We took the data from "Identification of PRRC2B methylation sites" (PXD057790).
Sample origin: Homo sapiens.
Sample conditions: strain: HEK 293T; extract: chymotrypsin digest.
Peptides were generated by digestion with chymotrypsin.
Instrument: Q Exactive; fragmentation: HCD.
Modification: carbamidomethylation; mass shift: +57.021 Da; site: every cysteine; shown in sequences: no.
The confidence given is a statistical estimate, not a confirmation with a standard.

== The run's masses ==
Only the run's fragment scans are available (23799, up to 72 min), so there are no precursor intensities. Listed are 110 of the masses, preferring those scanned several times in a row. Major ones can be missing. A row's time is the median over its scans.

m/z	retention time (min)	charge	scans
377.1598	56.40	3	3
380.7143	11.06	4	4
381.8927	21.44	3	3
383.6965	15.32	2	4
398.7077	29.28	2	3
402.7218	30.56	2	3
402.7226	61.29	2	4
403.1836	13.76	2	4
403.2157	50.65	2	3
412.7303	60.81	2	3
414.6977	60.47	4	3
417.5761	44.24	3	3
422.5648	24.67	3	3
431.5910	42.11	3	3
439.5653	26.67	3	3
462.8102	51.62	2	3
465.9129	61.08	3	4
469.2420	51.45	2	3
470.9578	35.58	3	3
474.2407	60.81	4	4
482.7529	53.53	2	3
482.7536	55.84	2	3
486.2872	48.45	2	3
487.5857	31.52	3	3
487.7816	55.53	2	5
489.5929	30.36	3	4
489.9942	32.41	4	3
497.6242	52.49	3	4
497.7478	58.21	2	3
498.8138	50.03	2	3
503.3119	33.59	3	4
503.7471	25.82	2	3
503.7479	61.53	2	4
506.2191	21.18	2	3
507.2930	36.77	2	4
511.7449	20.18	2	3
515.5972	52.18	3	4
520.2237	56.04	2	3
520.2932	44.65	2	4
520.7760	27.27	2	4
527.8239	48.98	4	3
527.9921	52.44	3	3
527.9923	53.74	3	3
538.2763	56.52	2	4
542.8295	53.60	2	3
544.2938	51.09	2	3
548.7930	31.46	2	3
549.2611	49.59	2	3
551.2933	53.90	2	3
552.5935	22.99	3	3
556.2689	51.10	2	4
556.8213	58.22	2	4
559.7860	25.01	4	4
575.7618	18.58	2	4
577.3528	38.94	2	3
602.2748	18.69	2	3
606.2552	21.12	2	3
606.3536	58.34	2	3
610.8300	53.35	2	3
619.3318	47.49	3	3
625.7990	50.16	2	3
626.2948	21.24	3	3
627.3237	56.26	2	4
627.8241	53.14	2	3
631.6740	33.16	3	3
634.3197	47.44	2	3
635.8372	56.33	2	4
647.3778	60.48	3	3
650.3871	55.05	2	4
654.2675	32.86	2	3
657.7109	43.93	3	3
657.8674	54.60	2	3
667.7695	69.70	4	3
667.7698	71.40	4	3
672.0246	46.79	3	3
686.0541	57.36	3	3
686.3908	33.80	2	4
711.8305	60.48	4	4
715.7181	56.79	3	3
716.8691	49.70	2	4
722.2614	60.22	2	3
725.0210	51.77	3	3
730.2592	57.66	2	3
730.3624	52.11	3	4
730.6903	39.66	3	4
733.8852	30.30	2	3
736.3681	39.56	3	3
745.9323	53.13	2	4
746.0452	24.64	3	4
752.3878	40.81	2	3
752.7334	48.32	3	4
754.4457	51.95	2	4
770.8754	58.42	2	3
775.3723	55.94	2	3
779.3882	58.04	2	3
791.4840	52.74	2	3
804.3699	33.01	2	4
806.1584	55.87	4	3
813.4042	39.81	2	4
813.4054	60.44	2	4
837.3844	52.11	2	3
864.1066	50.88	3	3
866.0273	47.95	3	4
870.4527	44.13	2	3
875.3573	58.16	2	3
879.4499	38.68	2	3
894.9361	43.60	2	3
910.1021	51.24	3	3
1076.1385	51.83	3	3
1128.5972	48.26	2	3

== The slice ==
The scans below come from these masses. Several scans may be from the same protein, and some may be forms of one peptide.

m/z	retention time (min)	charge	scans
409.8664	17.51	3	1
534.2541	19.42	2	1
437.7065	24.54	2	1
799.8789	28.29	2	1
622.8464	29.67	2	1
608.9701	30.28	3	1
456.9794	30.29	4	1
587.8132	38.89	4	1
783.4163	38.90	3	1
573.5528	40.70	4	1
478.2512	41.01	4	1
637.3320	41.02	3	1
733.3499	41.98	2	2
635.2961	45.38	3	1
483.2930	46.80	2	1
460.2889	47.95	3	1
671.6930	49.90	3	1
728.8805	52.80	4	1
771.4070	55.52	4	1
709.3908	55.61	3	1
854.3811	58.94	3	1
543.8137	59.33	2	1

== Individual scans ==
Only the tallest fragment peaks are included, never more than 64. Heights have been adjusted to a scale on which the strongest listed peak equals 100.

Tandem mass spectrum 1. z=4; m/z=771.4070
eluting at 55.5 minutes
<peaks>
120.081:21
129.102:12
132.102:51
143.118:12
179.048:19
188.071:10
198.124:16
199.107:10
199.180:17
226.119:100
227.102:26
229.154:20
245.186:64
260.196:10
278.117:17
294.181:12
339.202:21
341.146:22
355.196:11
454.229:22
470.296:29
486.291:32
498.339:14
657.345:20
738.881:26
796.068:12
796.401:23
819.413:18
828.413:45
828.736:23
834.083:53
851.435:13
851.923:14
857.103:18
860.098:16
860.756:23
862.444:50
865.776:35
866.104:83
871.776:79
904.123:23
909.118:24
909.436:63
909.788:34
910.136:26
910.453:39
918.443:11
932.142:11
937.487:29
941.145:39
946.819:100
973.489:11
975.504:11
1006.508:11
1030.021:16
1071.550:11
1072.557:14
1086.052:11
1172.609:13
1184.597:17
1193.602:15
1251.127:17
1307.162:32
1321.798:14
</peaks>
Best candidate: GLSARDLDELSRYPEDKITPENLPQIL
Est. probability: 99%
Marked peaks:
* 132.102 = y1
* 245.186 = y2
* 470.296 = y4
* 828.413 = b8
* 657.345 = b12^2
* 738.881 = b13^2
* 851.923 = b15^2
* 909.436 = b16^2
* 973.489 = b17^2
* 1030.021 = b18^2
* 1193.602 = b21^2
* 796.068 = b21^3
* 834.083 = b22^3
* 1307.162 = b23^2
* 871.776 = b23^3
* 904.123 = b24^3
* 946.819 = b25^3
* 1071.550 = b19-H2O^2
* 1184.597 = b21-H2O^2
* 143.118 = a2
* 198.124 = internal PQ-CO
* 199.107 = internal TP
* 226.119 = internal PQ
* 227.102 = internal PE
* 339.202 = internal LPQ
* 341.146 = internal PEN
* 454.229 = internal PENL
* 796.401 = b21^3 iso1

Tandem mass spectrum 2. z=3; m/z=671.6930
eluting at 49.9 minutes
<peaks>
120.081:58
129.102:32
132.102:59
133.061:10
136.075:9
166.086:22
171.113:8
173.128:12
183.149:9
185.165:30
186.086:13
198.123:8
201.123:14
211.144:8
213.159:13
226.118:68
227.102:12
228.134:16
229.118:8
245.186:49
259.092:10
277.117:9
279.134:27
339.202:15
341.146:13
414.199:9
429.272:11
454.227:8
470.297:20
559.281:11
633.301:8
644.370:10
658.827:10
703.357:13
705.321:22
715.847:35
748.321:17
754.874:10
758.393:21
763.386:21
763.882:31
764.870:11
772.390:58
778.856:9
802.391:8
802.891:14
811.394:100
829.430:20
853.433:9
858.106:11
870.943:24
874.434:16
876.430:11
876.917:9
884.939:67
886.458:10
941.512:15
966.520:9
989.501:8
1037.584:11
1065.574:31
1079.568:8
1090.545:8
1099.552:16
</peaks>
Relative to scan 1, this peptide measures about 1069.54 Da lighter. The peaks in common include scan 1's y1, y2 and y4. Moved by the same mass, divided by the ion's charge: scan 1's b21^2 to 658.827 (b11^2 here), b23^2 to 772.390 (b13^2 here).
Best candidate: SRYPEDKITPENLPQIL
Est. probability: 99%
Marked peaks:
* 132.102 = y1
* 245.186 = y2
* 470.297 = y4
* 633.301 = b5
* 748.321 = b6
* 876.430 = b7
* 989.501 = b8
* 1090.545 = b9
* 658.827 = b11^2
* 715.847 = b12^2
* 772.390 = b13^2
* 884.939 = b15^2
* 763.386 = b13-H2O^2
* 763.882 = b13-NH3^2
* 339.202 = internal LPQ
* 341.146 = internal PEN
* 454.227 = internal PENL
* 136.075 = imm(Y)

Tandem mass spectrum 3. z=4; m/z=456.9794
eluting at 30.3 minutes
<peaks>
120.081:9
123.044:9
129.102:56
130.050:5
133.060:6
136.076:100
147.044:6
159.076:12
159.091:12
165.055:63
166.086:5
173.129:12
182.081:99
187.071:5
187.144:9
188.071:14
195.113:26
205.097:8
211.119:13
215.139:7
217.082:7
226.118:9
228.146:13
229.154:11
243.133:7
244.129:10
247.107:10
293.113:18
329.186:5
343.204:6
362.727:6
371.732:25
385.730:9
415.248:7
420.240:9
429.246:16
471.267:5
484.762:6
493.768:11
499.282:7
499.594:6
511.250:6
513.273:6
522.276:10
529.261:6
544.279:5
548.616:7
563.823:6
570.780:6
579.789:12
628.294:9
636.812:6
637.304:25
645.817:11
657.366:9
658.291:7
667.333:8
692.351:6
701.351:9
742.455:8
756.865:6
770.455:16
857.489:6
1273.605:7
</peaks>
Best candidate: GEKRVSISEGDDKIEY
Est. probability: 99%
Marked peaks:
* 182.081 = y1
* 667.333 = y5
* 628.294 = y11^2
* 187.071 = b2
* 471.267 = b4
* 657.366 = b6
* 329.186 = b6^2
* 770.455 = b7
* 385.730 = b7^2
* 857.489 = b8
* 429.246 = b8^2
* 493.768 = b9^2
* 522.276 = b10^2
* 579.789 = b11^2
* 1273.605 = b12
* 637.304 = b12^2
* 701.351 = b13^2
* 548.616 = b15^3
* 293.113 = y2-H2O
* 420.240 = b8-H2O^2
* 484.762 = b9-H2O^2
* 513.273 = b10-H2O^2
* 570.780 = b11-H2O^2
* 692.351 = b13-H2O^2
* 159.076 = a2
* 742.455 = a7
* 215.139 = internal IE-CO
* 217.082 = internal SE
* 243.133 = internal IE
* 244.129 = internal DK
* 136.076 = imm(Y)

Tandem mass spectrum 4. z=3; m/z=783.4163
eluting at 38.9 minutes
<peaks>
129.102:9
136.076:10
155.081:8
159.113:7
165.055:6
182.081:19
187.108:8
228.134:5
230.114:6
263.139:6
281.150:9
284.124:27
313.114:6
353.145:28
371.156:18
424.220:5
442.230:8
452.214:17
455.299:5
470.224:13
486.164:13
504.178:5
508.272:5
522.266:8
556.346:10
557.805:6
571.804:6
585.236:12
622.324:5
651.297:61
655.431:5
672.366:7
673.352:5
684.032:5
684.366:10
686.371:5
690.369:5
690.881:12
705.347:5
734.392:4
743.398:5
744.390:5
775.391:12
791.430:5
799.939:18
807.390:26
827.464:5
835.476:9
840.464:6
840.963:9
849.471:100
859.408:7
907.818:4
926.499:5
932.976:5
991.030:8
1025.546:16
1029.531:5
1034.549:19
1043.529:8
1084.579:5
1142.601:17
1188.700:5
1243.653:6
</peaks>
Best candidate: ICRGKEDALVTKNLVPGESVY
Est. probability: 99%
Marked peaks:
* 182.081 = y1
* 281.150 = y2
* 651.297 = y6
* 744.390 = b6
* 859.408 = b7
* 1043.529 = b9
* 522.266 = b9^2
* 1142.601 = b10
* 571.804 = b10^2
* 1243.653 = b11
* 622.324 = b11^2
* 686.371 = b12^2
* 743.398 = b13^2
* 799.939 = b14^2
* 849.471 = b15^2
* 926.499 = b17^2
* 991.030 = b18^2
* 1034.549 = b19^2
* 263.139 = y2-H2O
* 470.224 = b4-NH3
* 734.392 = b13-H2O^2
* 791.430 = b14-NH3^2
* 840.464 = b15-H2O^2
* 840.963 = b15-NH3^2
* 1025.546 = b19-H2O^2
* 155.081 = internal PG
* 159.113 = internal SV-CO
* 187.108 = internal SV
* 228.134 = internal NL
* 284.124 = internal PGE
* 371.156 = internal PGES
* 455.299 = internal KNLV
* 136.076 = imm(Y)

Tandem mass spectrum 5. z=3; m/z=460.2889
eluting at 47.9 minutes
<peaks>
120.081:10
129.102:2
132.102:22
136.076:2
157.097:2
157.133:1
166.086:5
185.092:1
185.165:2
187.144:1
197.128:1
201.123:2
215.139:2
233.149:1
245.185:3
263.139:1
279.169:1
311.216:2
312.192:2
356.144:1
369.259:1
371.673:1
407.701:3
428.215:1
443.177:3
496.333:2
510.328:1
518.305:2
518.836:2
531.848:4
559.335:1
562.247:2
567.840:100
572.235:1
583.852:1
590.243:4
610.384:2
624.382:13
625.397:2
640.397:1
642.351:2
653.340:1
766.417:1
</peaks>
Best candidate: VLRIPNRGIDLL
Est. probability: 99%
Marked peaks:
* 132.102 = y1
* 245.185 = y2
* 583.852 = y10^2
* 640.397 = y11^2
* 369.259 = b3
* 510.328 = b9^2
* 567.840 = b10^2
* 624.382 = b11^2
* 185.165 = a2
* 653.340 = internal PNRGID

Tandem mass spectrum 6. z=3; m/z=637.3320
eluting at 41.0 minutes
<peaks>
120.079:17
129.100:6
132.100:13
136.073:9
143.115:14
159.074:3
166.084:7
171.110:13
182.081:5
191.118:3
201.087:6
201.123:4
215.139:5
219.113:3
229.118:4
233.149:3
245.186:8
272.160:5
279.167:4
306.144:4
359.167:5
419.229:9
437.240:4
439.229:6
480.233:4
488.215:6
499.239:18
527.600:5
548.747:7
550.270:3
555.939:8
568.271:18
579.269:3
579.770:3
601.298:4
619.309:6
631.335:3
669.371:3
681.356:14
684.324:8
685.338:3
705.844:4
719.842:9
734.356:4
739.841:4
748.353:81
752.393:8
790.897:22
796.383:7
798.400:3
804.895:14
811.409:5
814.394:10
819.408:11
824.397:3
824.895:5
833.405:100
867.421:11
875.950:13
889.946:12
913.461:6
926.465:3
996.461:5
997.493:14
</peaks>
Best candidate: SRDSQGHGRDLSAAGIGLL
Est. probability: 90%
Marked peaks:
* 132.100 = y1
* 245.186 = y2
* 359.167 = b3
* 548.747 = b10^2
* 684.324 = b13^2
* 719.842 = b14^2
* 748.353 = b15^2
* 804.895 = b16^2
* 833.405 = b17^2
* 889.946 = b18^2
* 739.841 = b15-NH3^2
* 796.383 = b16-NH3^2
* 824.397 = b17-H2O^2
* 824.895 = b17-NH3^2
* 201.123 = internal LS
* 272.160 = internal LSA
Probable second peptide in the scan: IDGPKDTSVEDALERTY, charge 3, m/z 636.98; its peaks: y1 182.081, b2 229.118, y3 439.229, y4 568.271, y5 681.356, y6 752.393, b8 814.394, y7 867.421, b9 913.461, y8 996.461

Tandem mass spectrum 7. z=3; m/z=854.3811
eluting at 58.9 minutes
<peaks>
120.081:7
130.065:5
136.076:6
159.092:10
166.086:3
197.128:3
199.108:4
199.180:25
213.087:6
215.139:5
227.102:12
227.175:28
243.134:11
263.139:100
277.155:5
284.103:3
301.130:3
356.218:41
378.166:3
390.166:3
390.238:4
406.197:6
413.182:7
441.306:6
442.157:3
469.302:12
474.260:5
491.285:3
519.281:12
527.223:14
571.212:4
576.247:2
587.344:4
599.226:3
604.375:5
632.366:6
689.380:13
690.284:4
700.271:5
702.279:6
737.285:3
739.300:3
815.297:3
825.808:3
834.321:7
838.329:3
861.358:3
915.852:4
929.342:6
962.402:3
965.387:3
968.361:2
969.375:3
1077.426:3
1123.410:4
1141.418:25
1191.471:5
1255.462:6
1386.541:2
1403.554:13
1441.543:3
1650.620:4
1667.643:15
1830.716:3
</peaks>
Best candidate: LLEIYPEWNPDNDTGHTMGDPF
Est. probability: 99%
Marked peaks:
* 166.086 = y1
* 263.139 = y2
* 378.166 = y3
* 861.358 = y8
* 962.402 = y9
* 1077.426 = y10
* 1191.471 = y11
* 1403.554 = y13
* 702.279 = y13^2
* 965.387 = y17^2
* 227.175 = b2
* 356.218 = b3
* 469.302 = b4
* 632.366 = b5
* 199.180 = a2
* 441.306 = a4
* 199.108 = internal PE-CO
* 213.087 = internal PD
* 215.139 = internal LE-CO
* 227.102 = internal PE
* 243.134 = internal LE
* 277.155 = internal IY
* 301.130 = internal WN
* 390.166 = internal YPE
* 406.197 = internal EIY
* 413.182 = internal PEW
* 442.157 = internal PDND
* 519.281 = internal LEIY
* 527.223 = internal PEWN
* 576.247 = internal YPEW
* 739.300 = internal PEWNPD
* 120.081 = imm(F)
* 136.076 = imm(Y)
* 159.092 = imm(W)

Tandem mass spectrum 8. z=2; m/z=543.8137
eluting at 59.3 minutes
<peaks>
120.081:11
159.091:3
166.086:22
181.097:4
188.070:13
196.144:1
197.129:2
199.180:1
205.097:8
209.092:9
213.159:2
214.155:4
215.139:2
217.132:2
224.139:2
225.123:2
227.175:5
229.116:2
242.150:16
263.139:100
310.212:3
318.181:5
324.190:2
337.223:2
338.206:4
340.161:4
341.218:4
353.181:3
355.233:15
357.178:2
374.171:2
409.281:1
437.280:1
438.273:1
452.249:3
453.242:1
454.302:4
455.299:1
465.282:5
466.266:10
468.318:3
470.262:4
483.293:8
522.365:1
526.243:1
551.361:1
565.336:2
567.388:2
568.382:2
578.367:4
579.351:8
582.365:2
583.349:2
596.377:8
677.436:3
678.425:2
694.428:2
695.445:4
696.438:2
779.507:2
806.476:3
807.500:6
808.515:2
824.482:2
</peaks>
Best candidate: QLLQLVEPF
Est. probability: 99%
Marked peaks:
* 166.086 = y1
* 263.139 = y2
* 242.150 = b2
* 355.233 = b3
* 483.293 = b4
* 596.377 = b5
* 695.445 = b6
* 824.482 = b7
* 374.171 = y3-H2O
* 224.139 = b2-H2O
* 225.123 = b2-NH3
* 337.223 = b3-H2O
* 338.206 = b3-NH3
* 465.282 = b4-H2O
* 466.266 = b4-NH3
* 578.367 = b5-H2O
* 579.351 = b5-NH3
* 677.436 = b6-H2O
* 806.476 = b7-H2O
* 214.155 = a2
* 455.299 = a4
* 568.382 = a5
* 199.180 = internal LL-CO
* 213.159 = internal LV
* 227.175 = internal LL
* 229.116 = internal VE
* 341.218 = internal QLV
* 454.302 = internal LQLV
* 468.318 = internal LLQL
* 470.262 = internal QLVE
* 120.081 = imm(F)

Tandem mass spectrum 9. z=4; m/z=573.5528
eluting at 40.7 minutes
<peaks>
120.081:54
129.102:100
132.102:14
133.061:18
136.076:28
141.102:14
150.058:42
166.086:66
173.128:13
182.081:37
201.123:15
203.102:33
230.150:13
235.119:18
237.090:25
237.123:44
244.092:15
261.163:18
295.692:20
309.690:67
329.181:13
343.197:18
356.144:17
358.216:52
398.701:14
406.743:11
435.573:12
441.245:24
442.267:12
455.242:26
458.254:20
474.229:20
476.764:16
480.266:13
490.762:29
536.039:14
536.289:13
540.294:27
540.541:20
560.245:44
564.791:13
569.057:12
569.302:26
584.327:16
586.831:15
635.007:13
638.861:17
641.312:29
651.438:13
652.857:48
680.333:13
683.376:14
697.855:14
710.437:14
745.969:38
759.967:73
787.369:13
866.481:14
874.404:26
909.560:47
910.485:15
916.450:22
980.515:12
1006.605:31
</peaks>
Best candidate: DQKQELGRVIHLSNLPHSGY
Est. probability: 90%
Marked peaks:
* 182.081 = y1
* 560.245 = y5
* 787.369 = y7
* 874.404 = y8
* 683.376 = y18^3
* 244.092 = b2
* 584.327 = b10^2
* 652.857 = b11^2
* 435.573 = b11^3
* 540.294 = b14^3
* 866.481 = b15^2
* 569.302 = p-NH3^4
* 136.076 = imm(Y)

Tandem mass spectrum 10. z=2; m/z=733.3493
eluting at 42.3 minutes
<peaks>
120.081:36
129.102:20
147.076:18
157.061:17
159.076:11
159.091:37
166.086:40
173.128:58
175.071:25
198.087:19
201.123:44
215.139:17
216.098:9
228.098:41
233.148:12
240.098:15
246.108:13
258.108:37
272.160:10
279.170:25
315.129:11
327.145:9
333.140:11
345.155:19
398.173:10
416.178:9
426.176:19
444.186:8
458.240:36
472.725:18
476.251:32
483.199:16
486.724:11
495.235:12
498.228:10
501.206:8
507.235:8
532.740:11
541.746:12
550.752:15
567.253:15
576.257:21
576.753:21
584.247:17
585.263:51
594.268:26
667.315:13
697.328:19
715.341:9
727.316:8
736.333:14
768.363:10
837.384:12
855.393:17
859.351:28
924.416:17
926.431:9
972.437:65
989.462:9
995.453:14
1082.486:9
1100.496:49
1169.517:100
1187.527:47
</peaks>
Best candidate: SSASTSSHNLQSIF
Est. probability: 99%
Marked peaks:
* 166.086 = y1
* 279.170 = y2
* 175.071 = b2
* 246.108 = b3
* 333.140 = b4
* 859.351 = b9
* 972.437 = b10
* 486.724 = b10^2
* 1100.496 = b11
* 550.752 = b11^2
* 1187.527 = b12
* 594.268 = b12^2
* 476.251 = y4-H2O
* 157.061 = b2-H2O
* 228.098 = b3-H2O
* 315.129 = b4-H2O
* 416.178 = b5-H2O
* 1082.486 = b11-H2O
* 541.746 = b11-H2O^2
* 1169.517 = b12-H2O
* 585.263 = b12-H2O^2
* 147.076 = a2
* 159.076 = internal SA
* 173.128 = internal SI-CO
* 198.087 = internal QS-H2O
* 201.123 = internal SI
* 216.098 = internal QS
* 426.176 = internal SSHN
* 120.081 = imm(F)

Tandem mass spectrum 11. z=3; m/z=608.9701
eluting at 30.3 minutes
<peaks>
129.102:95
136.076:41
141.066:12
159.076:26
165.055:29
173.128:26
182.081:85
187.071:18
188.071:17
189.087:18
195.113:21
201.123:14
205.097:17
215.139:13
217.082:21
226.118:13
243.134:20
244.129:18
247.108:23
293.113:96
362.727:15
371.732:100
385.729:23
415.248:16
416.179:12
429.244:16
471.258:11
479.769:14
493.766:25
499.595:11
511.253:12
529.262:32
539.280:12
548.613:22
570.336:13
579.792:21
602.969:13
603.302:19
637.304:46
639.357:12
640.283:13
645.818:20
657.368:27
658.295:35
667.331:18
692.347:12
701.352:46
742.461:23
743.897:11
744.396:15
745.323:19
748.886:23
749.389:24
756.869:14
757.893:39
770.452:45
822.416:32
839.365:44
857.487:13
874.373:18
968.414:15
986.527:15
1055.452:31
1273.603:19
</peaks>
The same neutral mass as scan 3, at another charge and at about the same time. Shared peaks include that scan's b8^2, b9^2, b11^2, b12, b12^2, b13^2, y1 and y5.
Best candidate: GEKRVSISEGDDKIEY
Est. probability: 99%
Marked peaks:
* 182.081 = y1
* 667.331 = y5
* 968.414 = y8
* 1055.452 = y9
* 187.071 = b2
* 570.336 = b5
* 657.368 = b6
* 770.452 = b7
* 385.729 = b7^2
* 857.487 = b8
* 429.244 = b8^2
* 986.527 = b9
* 493.766 = b9^2
* 579.792 = b11^2
* 1273.603 = b12
* 637.304 = b12^2
* 701.352 = b13^2
* 757.893 = b14^2
* 822.416 = b15^2
* 293.113 = y2-H2O
* 639.357 = b6-H2O
* 692.347 = b13-H2O^2
* 748.886 = b14-H2O^2
* 159.076 = a2
* 742.461 = a7
* 602.969 = p-H2O^3
* 173.128 = internal SI-CO
* 189.087 = internal SE-CO
* 201.123 = internal SI
* 215.139 = internal IE-CO
* 217.082 = internal SE
* 243.134 = internal IE
* 244.129 = internal DK
* 416.179 = internal GDDK
* 136.076 = imm(Y)
* 603.302 = p-H2O^3 iso1
* 749.389 = b14-H2O^2 iso1

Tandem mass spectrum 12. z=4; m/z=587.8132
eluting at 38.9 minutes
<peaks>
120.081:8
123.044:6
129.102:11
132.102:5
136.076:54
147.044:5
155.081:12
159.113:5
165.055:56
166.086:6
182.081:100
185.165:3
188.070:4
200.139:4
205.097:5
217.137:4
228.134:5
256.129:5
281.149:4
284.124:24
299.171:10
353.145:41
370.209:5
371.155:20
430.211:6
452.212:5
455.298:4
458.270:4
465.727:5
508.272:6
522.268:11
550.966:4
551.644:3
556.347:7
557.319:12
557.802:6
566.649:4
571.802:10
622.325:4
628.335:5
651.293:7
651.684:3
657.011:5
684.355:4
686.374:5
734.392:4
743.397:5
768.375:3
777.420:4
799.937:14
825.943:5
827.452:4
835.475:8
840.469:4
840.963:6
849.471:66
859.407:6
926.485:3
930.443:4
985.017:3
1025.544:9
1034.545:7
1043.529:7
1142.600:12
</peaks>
Same neutral mass as scan 4, at another charge and at about the same time. Recurring here: that scan's b12^2, b13^2, b14^2, b15^2, b19^2, y1, y2 and y6.
Best candidate: ICRGKEDALVTKNLVPGESVY
Est. probability: 99%
Marked peaks:
* 182.081 = y1
* 281.149 = y2
* 651.293 = y6
* 859.407 = b7
* 430.211 = b7^2
* 930.443 = b8
* 465.727 = b8^2
* 1043.529 = b9
* 522.268 = b9^2
* 1142.600 = b10
* 571.802 = b10^2
* 622.325 = b11^2
* 686.374 = b12^2
* 743.397 = b13^2
* 799.937 = b14^2
* 849.471 = b15^2
* 566.649 = b15^3
* 1034.545 = b19^2
* 299.171 = b5-H2O^2
* 734.392 = b13-H2O^2
* 840.469 = b15-H2O^2
* 840.963 = b15-NH3^2
* 1025.544 = b19-H2O^2
* 155.081 = internal PG
* 200.139 = internal NL-CO
* 228.134 = internal NL
* 284.124 = internal PGE
* 371.155 = internal PGES
* 455.298 = internal KNLV
* 136.076 = imm(Y)

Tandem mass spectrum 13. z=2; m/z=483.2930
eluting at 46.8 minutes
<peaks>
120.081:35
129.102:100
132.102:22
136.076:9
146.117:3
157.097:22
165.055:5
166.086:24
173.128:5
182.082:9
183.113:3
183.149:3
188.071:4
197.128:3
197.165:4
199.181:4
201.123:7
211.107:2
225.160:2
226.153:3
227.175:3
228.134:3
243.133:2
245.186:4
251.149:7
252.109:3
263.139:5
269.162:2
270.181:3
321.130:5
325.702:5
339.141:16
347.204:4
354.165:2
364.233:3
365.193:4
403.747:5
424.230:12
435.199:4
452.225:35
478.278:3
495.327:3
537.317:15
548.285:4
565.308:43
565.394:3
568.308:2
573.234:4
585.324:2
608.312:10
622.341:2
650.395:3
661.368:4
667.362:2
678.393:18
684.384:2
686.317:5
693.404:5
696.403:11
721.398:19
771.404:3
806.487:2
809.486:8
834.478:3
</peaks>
Best candidate: GVISNHLIL
Est. probability: 99%
Marked peaks:
* 132.102 = y1
* 245.186 = y2
* 495.327 = y4
* 696.403 = y6
* 809.486 = y7
* 157.097 = b2
* 270.181 = b3
* 608.312 = b6
* 721.398 = b7
* 834.478 = b8
* 227.175 = y2-H2O
* 678.393 = y6-H2O
* 129.102 = a2
* 693.404 = a7
* 806.487 = a8
* 321.130 = internal SNH-H2O
* 339.141 = internal SNH
* 364.233 = internal HLI
* 365.193 = internal NHL
* 452.225 = internal ISNH
* 478.278 = internal NHLI

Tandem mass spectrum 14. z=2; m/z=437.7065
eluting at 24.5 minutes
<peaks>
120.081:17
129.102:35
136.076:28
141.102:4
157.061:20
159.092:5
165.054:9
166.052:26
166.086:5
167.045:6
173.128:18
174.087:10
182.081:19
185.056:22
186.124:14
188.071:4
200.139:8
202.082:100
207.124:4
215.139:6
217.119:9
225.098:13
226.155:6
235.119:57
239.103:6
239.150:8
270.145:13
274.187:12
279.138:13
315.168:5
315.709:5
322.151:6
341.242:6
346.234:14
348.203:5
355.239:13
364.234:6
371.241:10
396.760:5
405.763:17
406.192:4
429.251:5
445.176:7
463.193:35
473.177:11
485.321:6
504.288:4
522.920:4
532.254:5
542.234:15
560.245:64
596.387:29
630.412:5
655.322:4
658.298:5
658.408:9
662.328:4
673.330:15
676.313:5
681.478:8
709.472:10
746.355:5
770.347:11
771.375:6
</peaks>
Best candidate: SNLPHSGY
Est. probability: 99%
Marked peaks:
* 182.081 = y1
* 239.103 = y2
* 463.193 = y4
* 560.245 = y5
* 673.330 = y6
* 202.082 = b2
* 315.168 = b3
* 542.234 = y5-H2O
* 655.322 = y6-H2O
* 770.347 = y7-NH3
* 185.056 = b2-NH3
* 532.254 = b5-NH3
* 174.087 = a2
* 207.124 = internal PH-CO
* 225.098 = internal HS
* 235.119 = internal PH
* 322.151 = internal PHS
* 348.203 = internal LPH
* 136.076 = imm(Y)

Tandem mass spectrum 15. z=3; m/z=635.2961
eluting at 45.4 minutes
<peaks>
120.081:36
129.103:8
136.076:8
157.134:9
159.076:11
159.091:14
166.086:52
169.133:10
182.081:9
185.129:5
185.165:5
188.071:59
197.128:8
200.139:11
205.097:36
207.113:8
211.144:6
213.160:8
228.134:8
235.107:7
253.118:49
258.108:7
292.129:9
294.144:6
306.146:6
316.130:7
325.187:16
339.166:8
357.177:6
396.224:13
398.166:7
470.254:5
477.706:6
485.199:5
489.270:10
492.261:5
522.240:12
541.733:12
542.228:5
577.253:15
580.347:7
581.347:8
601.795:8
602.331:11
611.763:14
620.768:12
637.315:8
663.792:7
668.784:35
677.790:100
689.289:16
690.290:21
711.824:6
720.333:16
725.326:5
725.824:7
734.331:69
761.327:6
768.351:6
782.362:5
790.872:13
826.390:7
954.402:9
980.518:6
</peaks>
Best candidate: SSQHRGDADQASNILASF
Est. probability: 90%
Marked peaks:
* 166.086 = y1
* 253.118 = y2
* 954.402 = b9
* 477.706 = b9^2
* 541.733 = b10^2
* 577.253 = b11^2
* 620.768 = b12^2
* 677.790 = b13^2
* 734.331 = b14^2
* 790.872 = b15^2
* 826.390 = b16^2
* 235.107 = y2-H2O
* 306.146 = y3-H2O
* 611.763 = b12-H2O^2
* 668.784 = b13-H2O^2
* 725.326 = b14-H2O^2
* 725.824 = b14-NH3^2
* 782.362 = b15-NH3^2
* 157.134 = internal LA-CO
* 159.076 = internal AS
* 185.129 = internal LA
* 200.139 = internal NI-CO
* 228.134 = internal NI
* 120.081 = imm(F)

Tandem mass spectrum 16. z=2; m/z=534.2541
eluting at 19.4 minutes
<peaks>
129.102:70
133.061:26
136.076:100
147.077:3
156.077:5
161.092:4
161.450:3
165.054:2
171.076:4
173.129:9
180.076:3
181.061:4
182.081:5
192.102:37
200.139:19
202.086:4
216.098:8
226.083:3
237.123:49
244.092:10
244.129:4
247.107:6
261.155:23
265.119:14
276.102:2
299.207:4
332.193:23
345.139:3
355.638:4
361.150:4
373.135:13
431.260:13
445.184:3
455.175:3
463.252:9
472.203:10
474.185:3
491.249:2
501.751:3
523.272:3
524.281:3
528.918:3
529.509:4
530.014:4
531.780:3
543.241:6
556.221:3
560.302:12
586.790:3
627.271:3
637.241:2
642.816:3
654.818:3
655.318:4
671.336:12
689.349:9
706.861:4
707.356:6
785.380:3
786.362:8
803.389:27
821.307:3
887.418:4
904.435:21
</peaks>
Best candidate: YTNEEVAKN
Est. probability: 99%
Marked peaks:
* 133.061 = y1
* 261.155 = y2
* 332.193 = y3
* 431.260 = y4
* 560.302 = y5
* 689.349 = y6
* 803.389 = y7
* 904.435 = y8
* 265.119 = b2
* 637.241 = b5
* 244.129 = y2-NH3
* 671.336 = y6-H2O
* 785.380 = y7-H2O
* 786.362 = y7-NH3
* 887.418 = y8-NH3
* 247.107 = b2-H2O
* 361.150 = b3-H2O
* 237.123 = a2
* 200.139 = internal AK
* 216.098 = internal TN
* 226.083 = internal NE-H2O
* 244.092 = internal NE
* 299.207 = internal VAK
* 345.139 = internal TNE
* 373.135 = internal NEE
* 472.203 = internal NEEV
* 474.185 = internal TNEE
* 136.076 = imm(Y)

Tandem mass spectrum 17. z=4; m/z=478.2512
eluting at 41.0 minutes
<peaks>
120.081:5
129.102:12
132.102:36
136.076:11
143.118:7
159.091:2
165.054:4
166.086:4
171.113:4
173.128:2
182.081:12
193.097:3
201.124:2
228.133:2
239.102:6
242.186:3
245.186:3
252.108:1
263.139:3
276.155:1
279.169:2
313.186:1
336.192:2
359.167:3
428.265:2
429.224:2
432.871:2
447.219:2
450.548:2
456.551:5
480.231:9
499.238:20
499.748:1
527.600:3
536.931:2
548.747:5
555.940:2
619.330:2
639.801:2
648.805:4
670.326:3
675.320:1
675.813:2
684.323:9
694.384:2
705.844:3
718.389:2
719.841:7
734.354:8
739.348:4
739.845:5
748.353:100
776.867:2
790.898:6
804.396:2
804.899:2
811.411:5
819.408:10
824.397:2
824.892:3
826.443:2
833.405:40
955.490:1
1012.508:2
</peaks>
Same neutral mass as scan 6, in a different charge state and at about the same time. Recurring here: scan 6's b10^2, b13^2, b14^2, b15^2, b16^2, b17^2, y1 and y2.
Best candidate: SRDSQGHGRDLSAAGIGLL
Est. probability: 99%
Marked peaks:
* 132.102 = y1
* 245.186 = y2
* 359.167 = b3
* 548.747 = b10^2
* 648.805 = b12^2
* 432.871 = b12^3
* 684.323 = b13^2
* 456.551 = b13^3
* 719.841 = b14^2
* 480.231 = b14^3
* 748.353 = b15^2
* 499.238 = b15^3
* 804.899 = b16^2
* 536.931 = b16^3
* 833.405 = b17^2
* 555.940 = b17^3
* 639.801 = b12-H2O^2
* 675.320 = b13-H2O^2
* 675.813 = b13-NH3^2
* 739.348 = b15-H2O^2
* 739.845 = b15-NH3^2
* 824.397 = b17-H2O^2
* 824.892 = b17-NH3^2
* 955.490 = p^2
* 143.118 = internal GI-CO
* 171.113 = internal GI
* 173.128 = internal LS-CO
* 201.124 = internal LS
* 228.133 = internal GIG
* 252.108 = internal GHG
* 313.186 = internal AAGI

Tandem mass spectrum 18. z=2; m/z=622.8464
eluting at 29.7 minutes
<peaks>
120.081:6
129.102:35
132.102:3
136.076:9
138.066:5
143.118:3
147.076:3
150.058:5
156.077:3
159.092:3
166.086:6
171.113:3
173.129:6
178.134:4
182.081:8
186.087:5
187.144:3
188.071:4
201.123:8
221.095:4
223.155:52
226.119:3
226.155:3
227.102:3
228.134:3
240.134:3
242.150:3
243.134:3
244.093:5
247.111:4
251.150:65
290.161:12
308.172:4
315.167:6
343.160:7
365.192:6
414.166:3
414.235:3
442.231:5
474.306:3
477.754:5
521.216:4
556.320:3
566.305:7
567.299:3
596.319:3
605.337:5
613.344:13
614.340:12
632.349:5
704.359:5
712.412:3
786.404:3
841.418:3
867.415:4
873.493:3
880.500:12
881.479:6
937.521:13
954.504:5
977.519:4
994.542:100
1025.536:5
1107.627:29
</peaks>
Best candidate: HLGGPAVGPRGNL
Est. probability: 99%
Marked peaks:
* 132.102 = y1
* 556.320 = y5
* 613.344 = y6
* 712.412 = y7
* 880.500 = y9
* 937.521 = y10
* 994.542 = y11
* 1107.627 = y12
* 251.150 = b2
* 308.172 = b3
* 365.192 = b4
* 632.349 = b7
* 228.134 = y2-H2O
* 596.319 = y6-NH3
* 977.519 = y11-NH3
* 290.161 = b3-H2O
* 223.155 = a2
* 614.340 = p-NH3^2
* 143.118 = internal LG-CO
* 171.113 = internal LG
* 226.119 = internal GPA

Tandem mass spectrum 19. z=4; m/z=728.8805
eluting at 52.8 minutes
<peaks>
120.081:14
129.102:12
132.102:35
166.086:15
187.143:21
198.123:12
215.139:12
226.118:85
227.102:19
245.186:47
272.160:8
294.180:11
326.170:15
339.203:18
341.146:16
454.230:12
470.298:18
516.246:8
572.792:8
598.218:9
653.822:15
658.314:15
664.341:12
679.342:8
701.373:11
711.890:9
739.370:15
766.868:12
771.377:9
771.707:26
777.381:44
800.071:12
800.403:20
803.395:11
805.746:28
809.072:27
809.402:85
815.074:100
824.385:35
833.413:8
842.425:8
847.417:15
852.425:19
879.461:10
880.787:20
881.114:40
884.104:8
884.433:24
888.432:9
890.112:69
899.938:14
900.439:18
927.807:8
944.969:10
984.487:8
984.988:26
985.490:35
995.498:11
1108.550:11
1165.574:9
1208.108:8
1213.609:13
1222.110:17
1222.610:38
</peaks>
Compared with scan 1, the neutral mass is about 170.11 Da lighter. The peaks in common include that scan's y1, y2 and y4. Moved by the same mass, divided by the ion's charge: scan 1's b8 to 658.314 (b6 here), b13^2 to 653.822 (b11^2 here), b15^2 to 766.868 (b13^2 here), b16^2 to 824.385 (b14^2 here), b17^2 to 888.432 (b15^2 here).
Best candidate: SARDLDELSRYPEDKITPENLPQIL
Est. probability: 99%
Marked peaks:
* 132.102 = y1
* 245.186 = y2
* 470.298 = y4
* 658.314 = b6
* 900.439 = b8
* 653.822 = b11^2
* 766.868 = b13^2
* 824.385 = b14^2
* 888.432 = b15^2
* 944.969 = b16^2
* 995.498 = b17^2
* 1108.550 = b19^2
* 739.370 = b19^3
* 1165.574 = b20^2
* 777.381 = b20^3
* 1222.110 = b21^2
* 815.074 = b21^3
* 890.112 = b23^3
* 927.807 = b24^3
* 339.203 = internal LPQ
* 341.146 = internal PEN
* 454.230 = internal PENL
* 679.342 = internal PENLPQ
* 1222.610 = b21^2 iso1

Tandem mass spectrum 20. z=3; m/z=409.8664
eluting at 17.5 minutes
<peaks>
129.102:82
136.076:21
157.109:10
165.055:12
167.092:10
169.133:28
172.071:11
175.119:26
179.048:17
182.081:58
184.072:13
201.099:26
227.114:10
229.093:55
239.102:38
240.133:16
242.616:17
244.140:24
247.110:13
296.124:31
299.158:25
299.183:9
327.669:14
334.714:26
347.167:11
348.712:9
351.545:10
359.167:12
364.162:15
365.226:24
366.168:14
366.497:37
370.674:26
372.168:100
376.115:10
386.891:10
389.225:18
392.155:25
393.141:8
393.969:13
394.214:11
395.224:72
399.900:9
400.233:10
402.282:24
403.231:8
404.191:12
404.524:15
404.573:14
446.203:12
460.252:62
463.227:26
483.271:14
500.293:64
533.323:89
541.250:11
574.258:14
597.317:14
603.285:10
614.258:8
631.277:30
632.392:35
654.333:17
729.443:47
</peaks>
Best candidate: SRDSQGHGRDL
Est. probability: 99%
Marked peaks:
* 403.231 = y3
* 460.252 = y4
* 597.317 = y5
* 299.158 = y5^2
* 654.333 = y6
* 327.669 = y6^2
* 244.140 = b2
* 359.167 = b3
* 446.203 = b4
* 574.258 = b5
* 631.277 = b6
* 227.114 = b2-NH3
* 614.258 = b6-NH3
* 603.285 = a6
* 404.191 = p-NH3^3
* 404.524 = p-NH3^3 iso1

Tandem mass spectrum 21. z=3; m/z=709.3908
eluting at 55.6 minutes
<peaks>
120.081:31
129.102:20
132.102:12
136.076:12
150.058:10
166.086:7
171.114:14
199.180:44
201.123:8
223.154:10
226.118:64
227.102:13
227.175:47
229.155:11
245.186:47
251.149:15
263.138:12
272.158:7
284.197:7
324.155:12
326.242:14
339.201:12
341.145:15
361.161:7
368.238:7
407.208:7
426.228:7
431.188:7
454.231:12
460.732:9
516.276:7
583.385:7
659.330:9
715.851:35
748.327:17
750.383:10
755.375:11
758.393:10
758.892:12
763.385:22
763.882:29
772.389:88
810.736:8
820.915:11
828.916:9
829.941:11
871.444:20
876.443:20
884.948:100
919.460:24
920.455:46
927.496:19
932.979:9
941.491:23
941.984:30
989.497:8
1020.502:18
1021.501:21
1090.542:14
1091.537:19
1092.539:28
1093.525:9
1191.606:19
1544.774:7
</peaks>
Compared with scan 2, this peptide measures about 113.09 Da heavier. The peaks in common include scan 2's b6, b8, b9, b12^2, b13^2, b15^2, y1 and y2. Moved by the same mass: that scan's y4 to 583.385 (y5 here).
Best candidate: SRYPEDKITPENLPQILL
Est. probability: 99%
Marked peaks:
* 132.102 = y1
* 245.186 = y2
* 583.385 = y5
* 407.208 = b3
* 748.327 = b6
* 989.497 = b8
* 1090.542 = b9
* 715.851 = b12^2
* 772.389 = b13^2
* 820.915 = b14^2
* 884.948 = b15^2
* 941.491 = b16^2
* 227.175 = y2-H2O
* 763.385 = b13-H2O^2
* 763.882 = b13-NH3^2
* 876.443 = b15-NH3^2
* 932.979 = b16-NH3^2
* 339.201 = internal LPQ
* 341.145 = internal PEN
* 454.231 = internal PENL
* 136.076 = imm(Y)
* 1091.537 = b9 iso1

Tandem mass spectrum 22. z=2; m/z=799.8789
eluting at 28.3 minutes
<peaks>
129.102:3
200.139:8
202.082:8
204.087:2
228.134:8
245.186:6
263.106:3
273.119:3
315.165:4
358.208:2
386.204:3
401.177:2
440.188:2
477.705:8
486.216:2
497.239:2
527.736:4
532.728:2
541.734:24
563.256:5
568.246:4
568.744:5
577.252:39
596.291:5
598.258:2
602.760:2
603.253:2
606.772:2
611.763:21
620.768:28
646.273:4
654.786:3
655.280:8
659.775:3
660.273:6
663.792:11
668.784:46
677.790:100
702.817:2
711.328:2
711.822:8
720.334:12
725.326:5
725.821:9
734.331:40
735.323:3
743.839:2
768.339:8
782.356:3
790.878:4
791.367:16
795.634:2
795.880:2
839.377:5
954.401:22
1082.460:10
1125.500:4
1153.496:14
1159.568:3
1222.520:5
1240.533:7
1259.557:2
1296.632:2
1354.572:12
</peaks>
Compared with scan 15, the neutral mass is about 305.12 Da lighter. Recurring here: scan 15's b9, b9^2, b10^2, b11^2, b12^2, b13^2 and b14^2.
Best candidate: SSQHRGDADQASNIL
Est. probability: 99%
Marked peaks:
* 245.186 = y2
* 1159.568 = y11
* 1296.632 = y12
* 440.188 = b4
* 596.291 = b5
* 768.339 = b7
* 839.377 = b8
* 954.401 = b9
* 477.705 = b9^2
* 1082.460 = b10
* 541.734 = b10^2
* 1153.496 = b11
* 577.252 = b11^2
* 1240.533 = b12
* 620.768 = b12^2
* 1354.572 = b13
* 677.790 = b13^2
* 734.331 = b14^2
* 532.728 = b10-H2O^2
* 568.246 = b11-H2O^2
* 568.744 = b11-NH3^2
* 1222.520 = b12-H2O
* 611.763 = b12-H2O^2
* 668.784 = b13-H2O^2
* 725.326 = b14-H2O^2
* 725.821 = b14-NH3^2
* 1125.500 = a11
* 790.878 = p-H2O^2
* 791.367 = p-NH3^2
* 200.139 = internal NI-CO
* 202.082 = internal SN
* 228.134 = internal NI
* 273.119 = internal ASN
* 315.165 = internal SNI
* 386.204 = internal ASNI
* 401.177 = internal QASN

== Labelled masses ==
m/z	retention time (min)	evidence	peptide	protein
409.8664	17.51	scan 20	SRDSQGHGRDL	MATR3
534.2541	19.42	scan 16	YTNEEVAKN	MATR3
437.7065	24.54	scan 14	SNLPHSGY	MATR3
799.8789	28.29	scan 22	SSQHRGDADQASNIL	MATR3
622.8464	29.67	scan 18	HLGGPAVGPRGNL	MATR3
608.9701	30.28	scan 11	GEKRVSISEGDDKIEY	FBL
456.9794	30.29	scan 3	GEKRVSISEGDDKIEY	FBL
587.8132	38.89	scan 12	ICRGKEDALVTKNLVPGESVY	FBL
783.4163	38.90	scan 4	ICRGKEDALVTKNLVPGESVY	FBL
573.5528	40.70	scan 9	DQKQELGRVIHLSNLPHSGY	MATR3
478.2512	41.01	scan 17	SRDSQGHGRDLSAAGIGLL	MATR3
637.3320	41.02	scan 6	SRDSQGHGRDLSAAGIGLL	MATR3
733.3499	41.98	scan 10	SSASTSSHNLQSIF	MATR3
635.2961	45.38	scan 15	SSQHRGDADQASNILASF	MATR3
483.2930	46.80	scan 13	GVISNHLIL	MATR3
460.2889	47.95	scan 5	VLRIPNRGIDLL	MATR3
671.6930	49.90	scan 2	SRYPEDKITPENLPQIL	MATR3
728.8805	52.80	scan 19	SARDLDELSRYPEDKITPENLPQIL	MATR3
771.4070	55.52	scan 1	GLSARDLDELSRYPEDKITPENLPQIL	MATR3
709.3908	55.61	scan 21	SRYPEDKITPENLPQILL	MATR3
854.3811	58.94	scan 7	LLEIYPEWNPDNDTGHTMGDPF	MATR3
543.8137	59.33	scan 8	QLLQLVEPF	MATR3

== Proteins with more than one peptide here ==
- Scans 1, 2, 5, 6, 7, 8, 9, 10, 13, 14, 15, 16, 17, 18, 19, 20, 21 and 22: 17 peptides of Matrin-3 (MATR3, P43243). These scans cover residues 11-29, 74-87, 98-143, 322-343, 364-376, 414-431, 489-508, 576-587 and 810-818 of its 847 residues.
- Scans 3, 4, 11 and 12: 2 peptides of rRNA 2'-O-methyltransferase fibrillarin (FBL, P22087). These scans cover residues 98-134 of its 321 residues.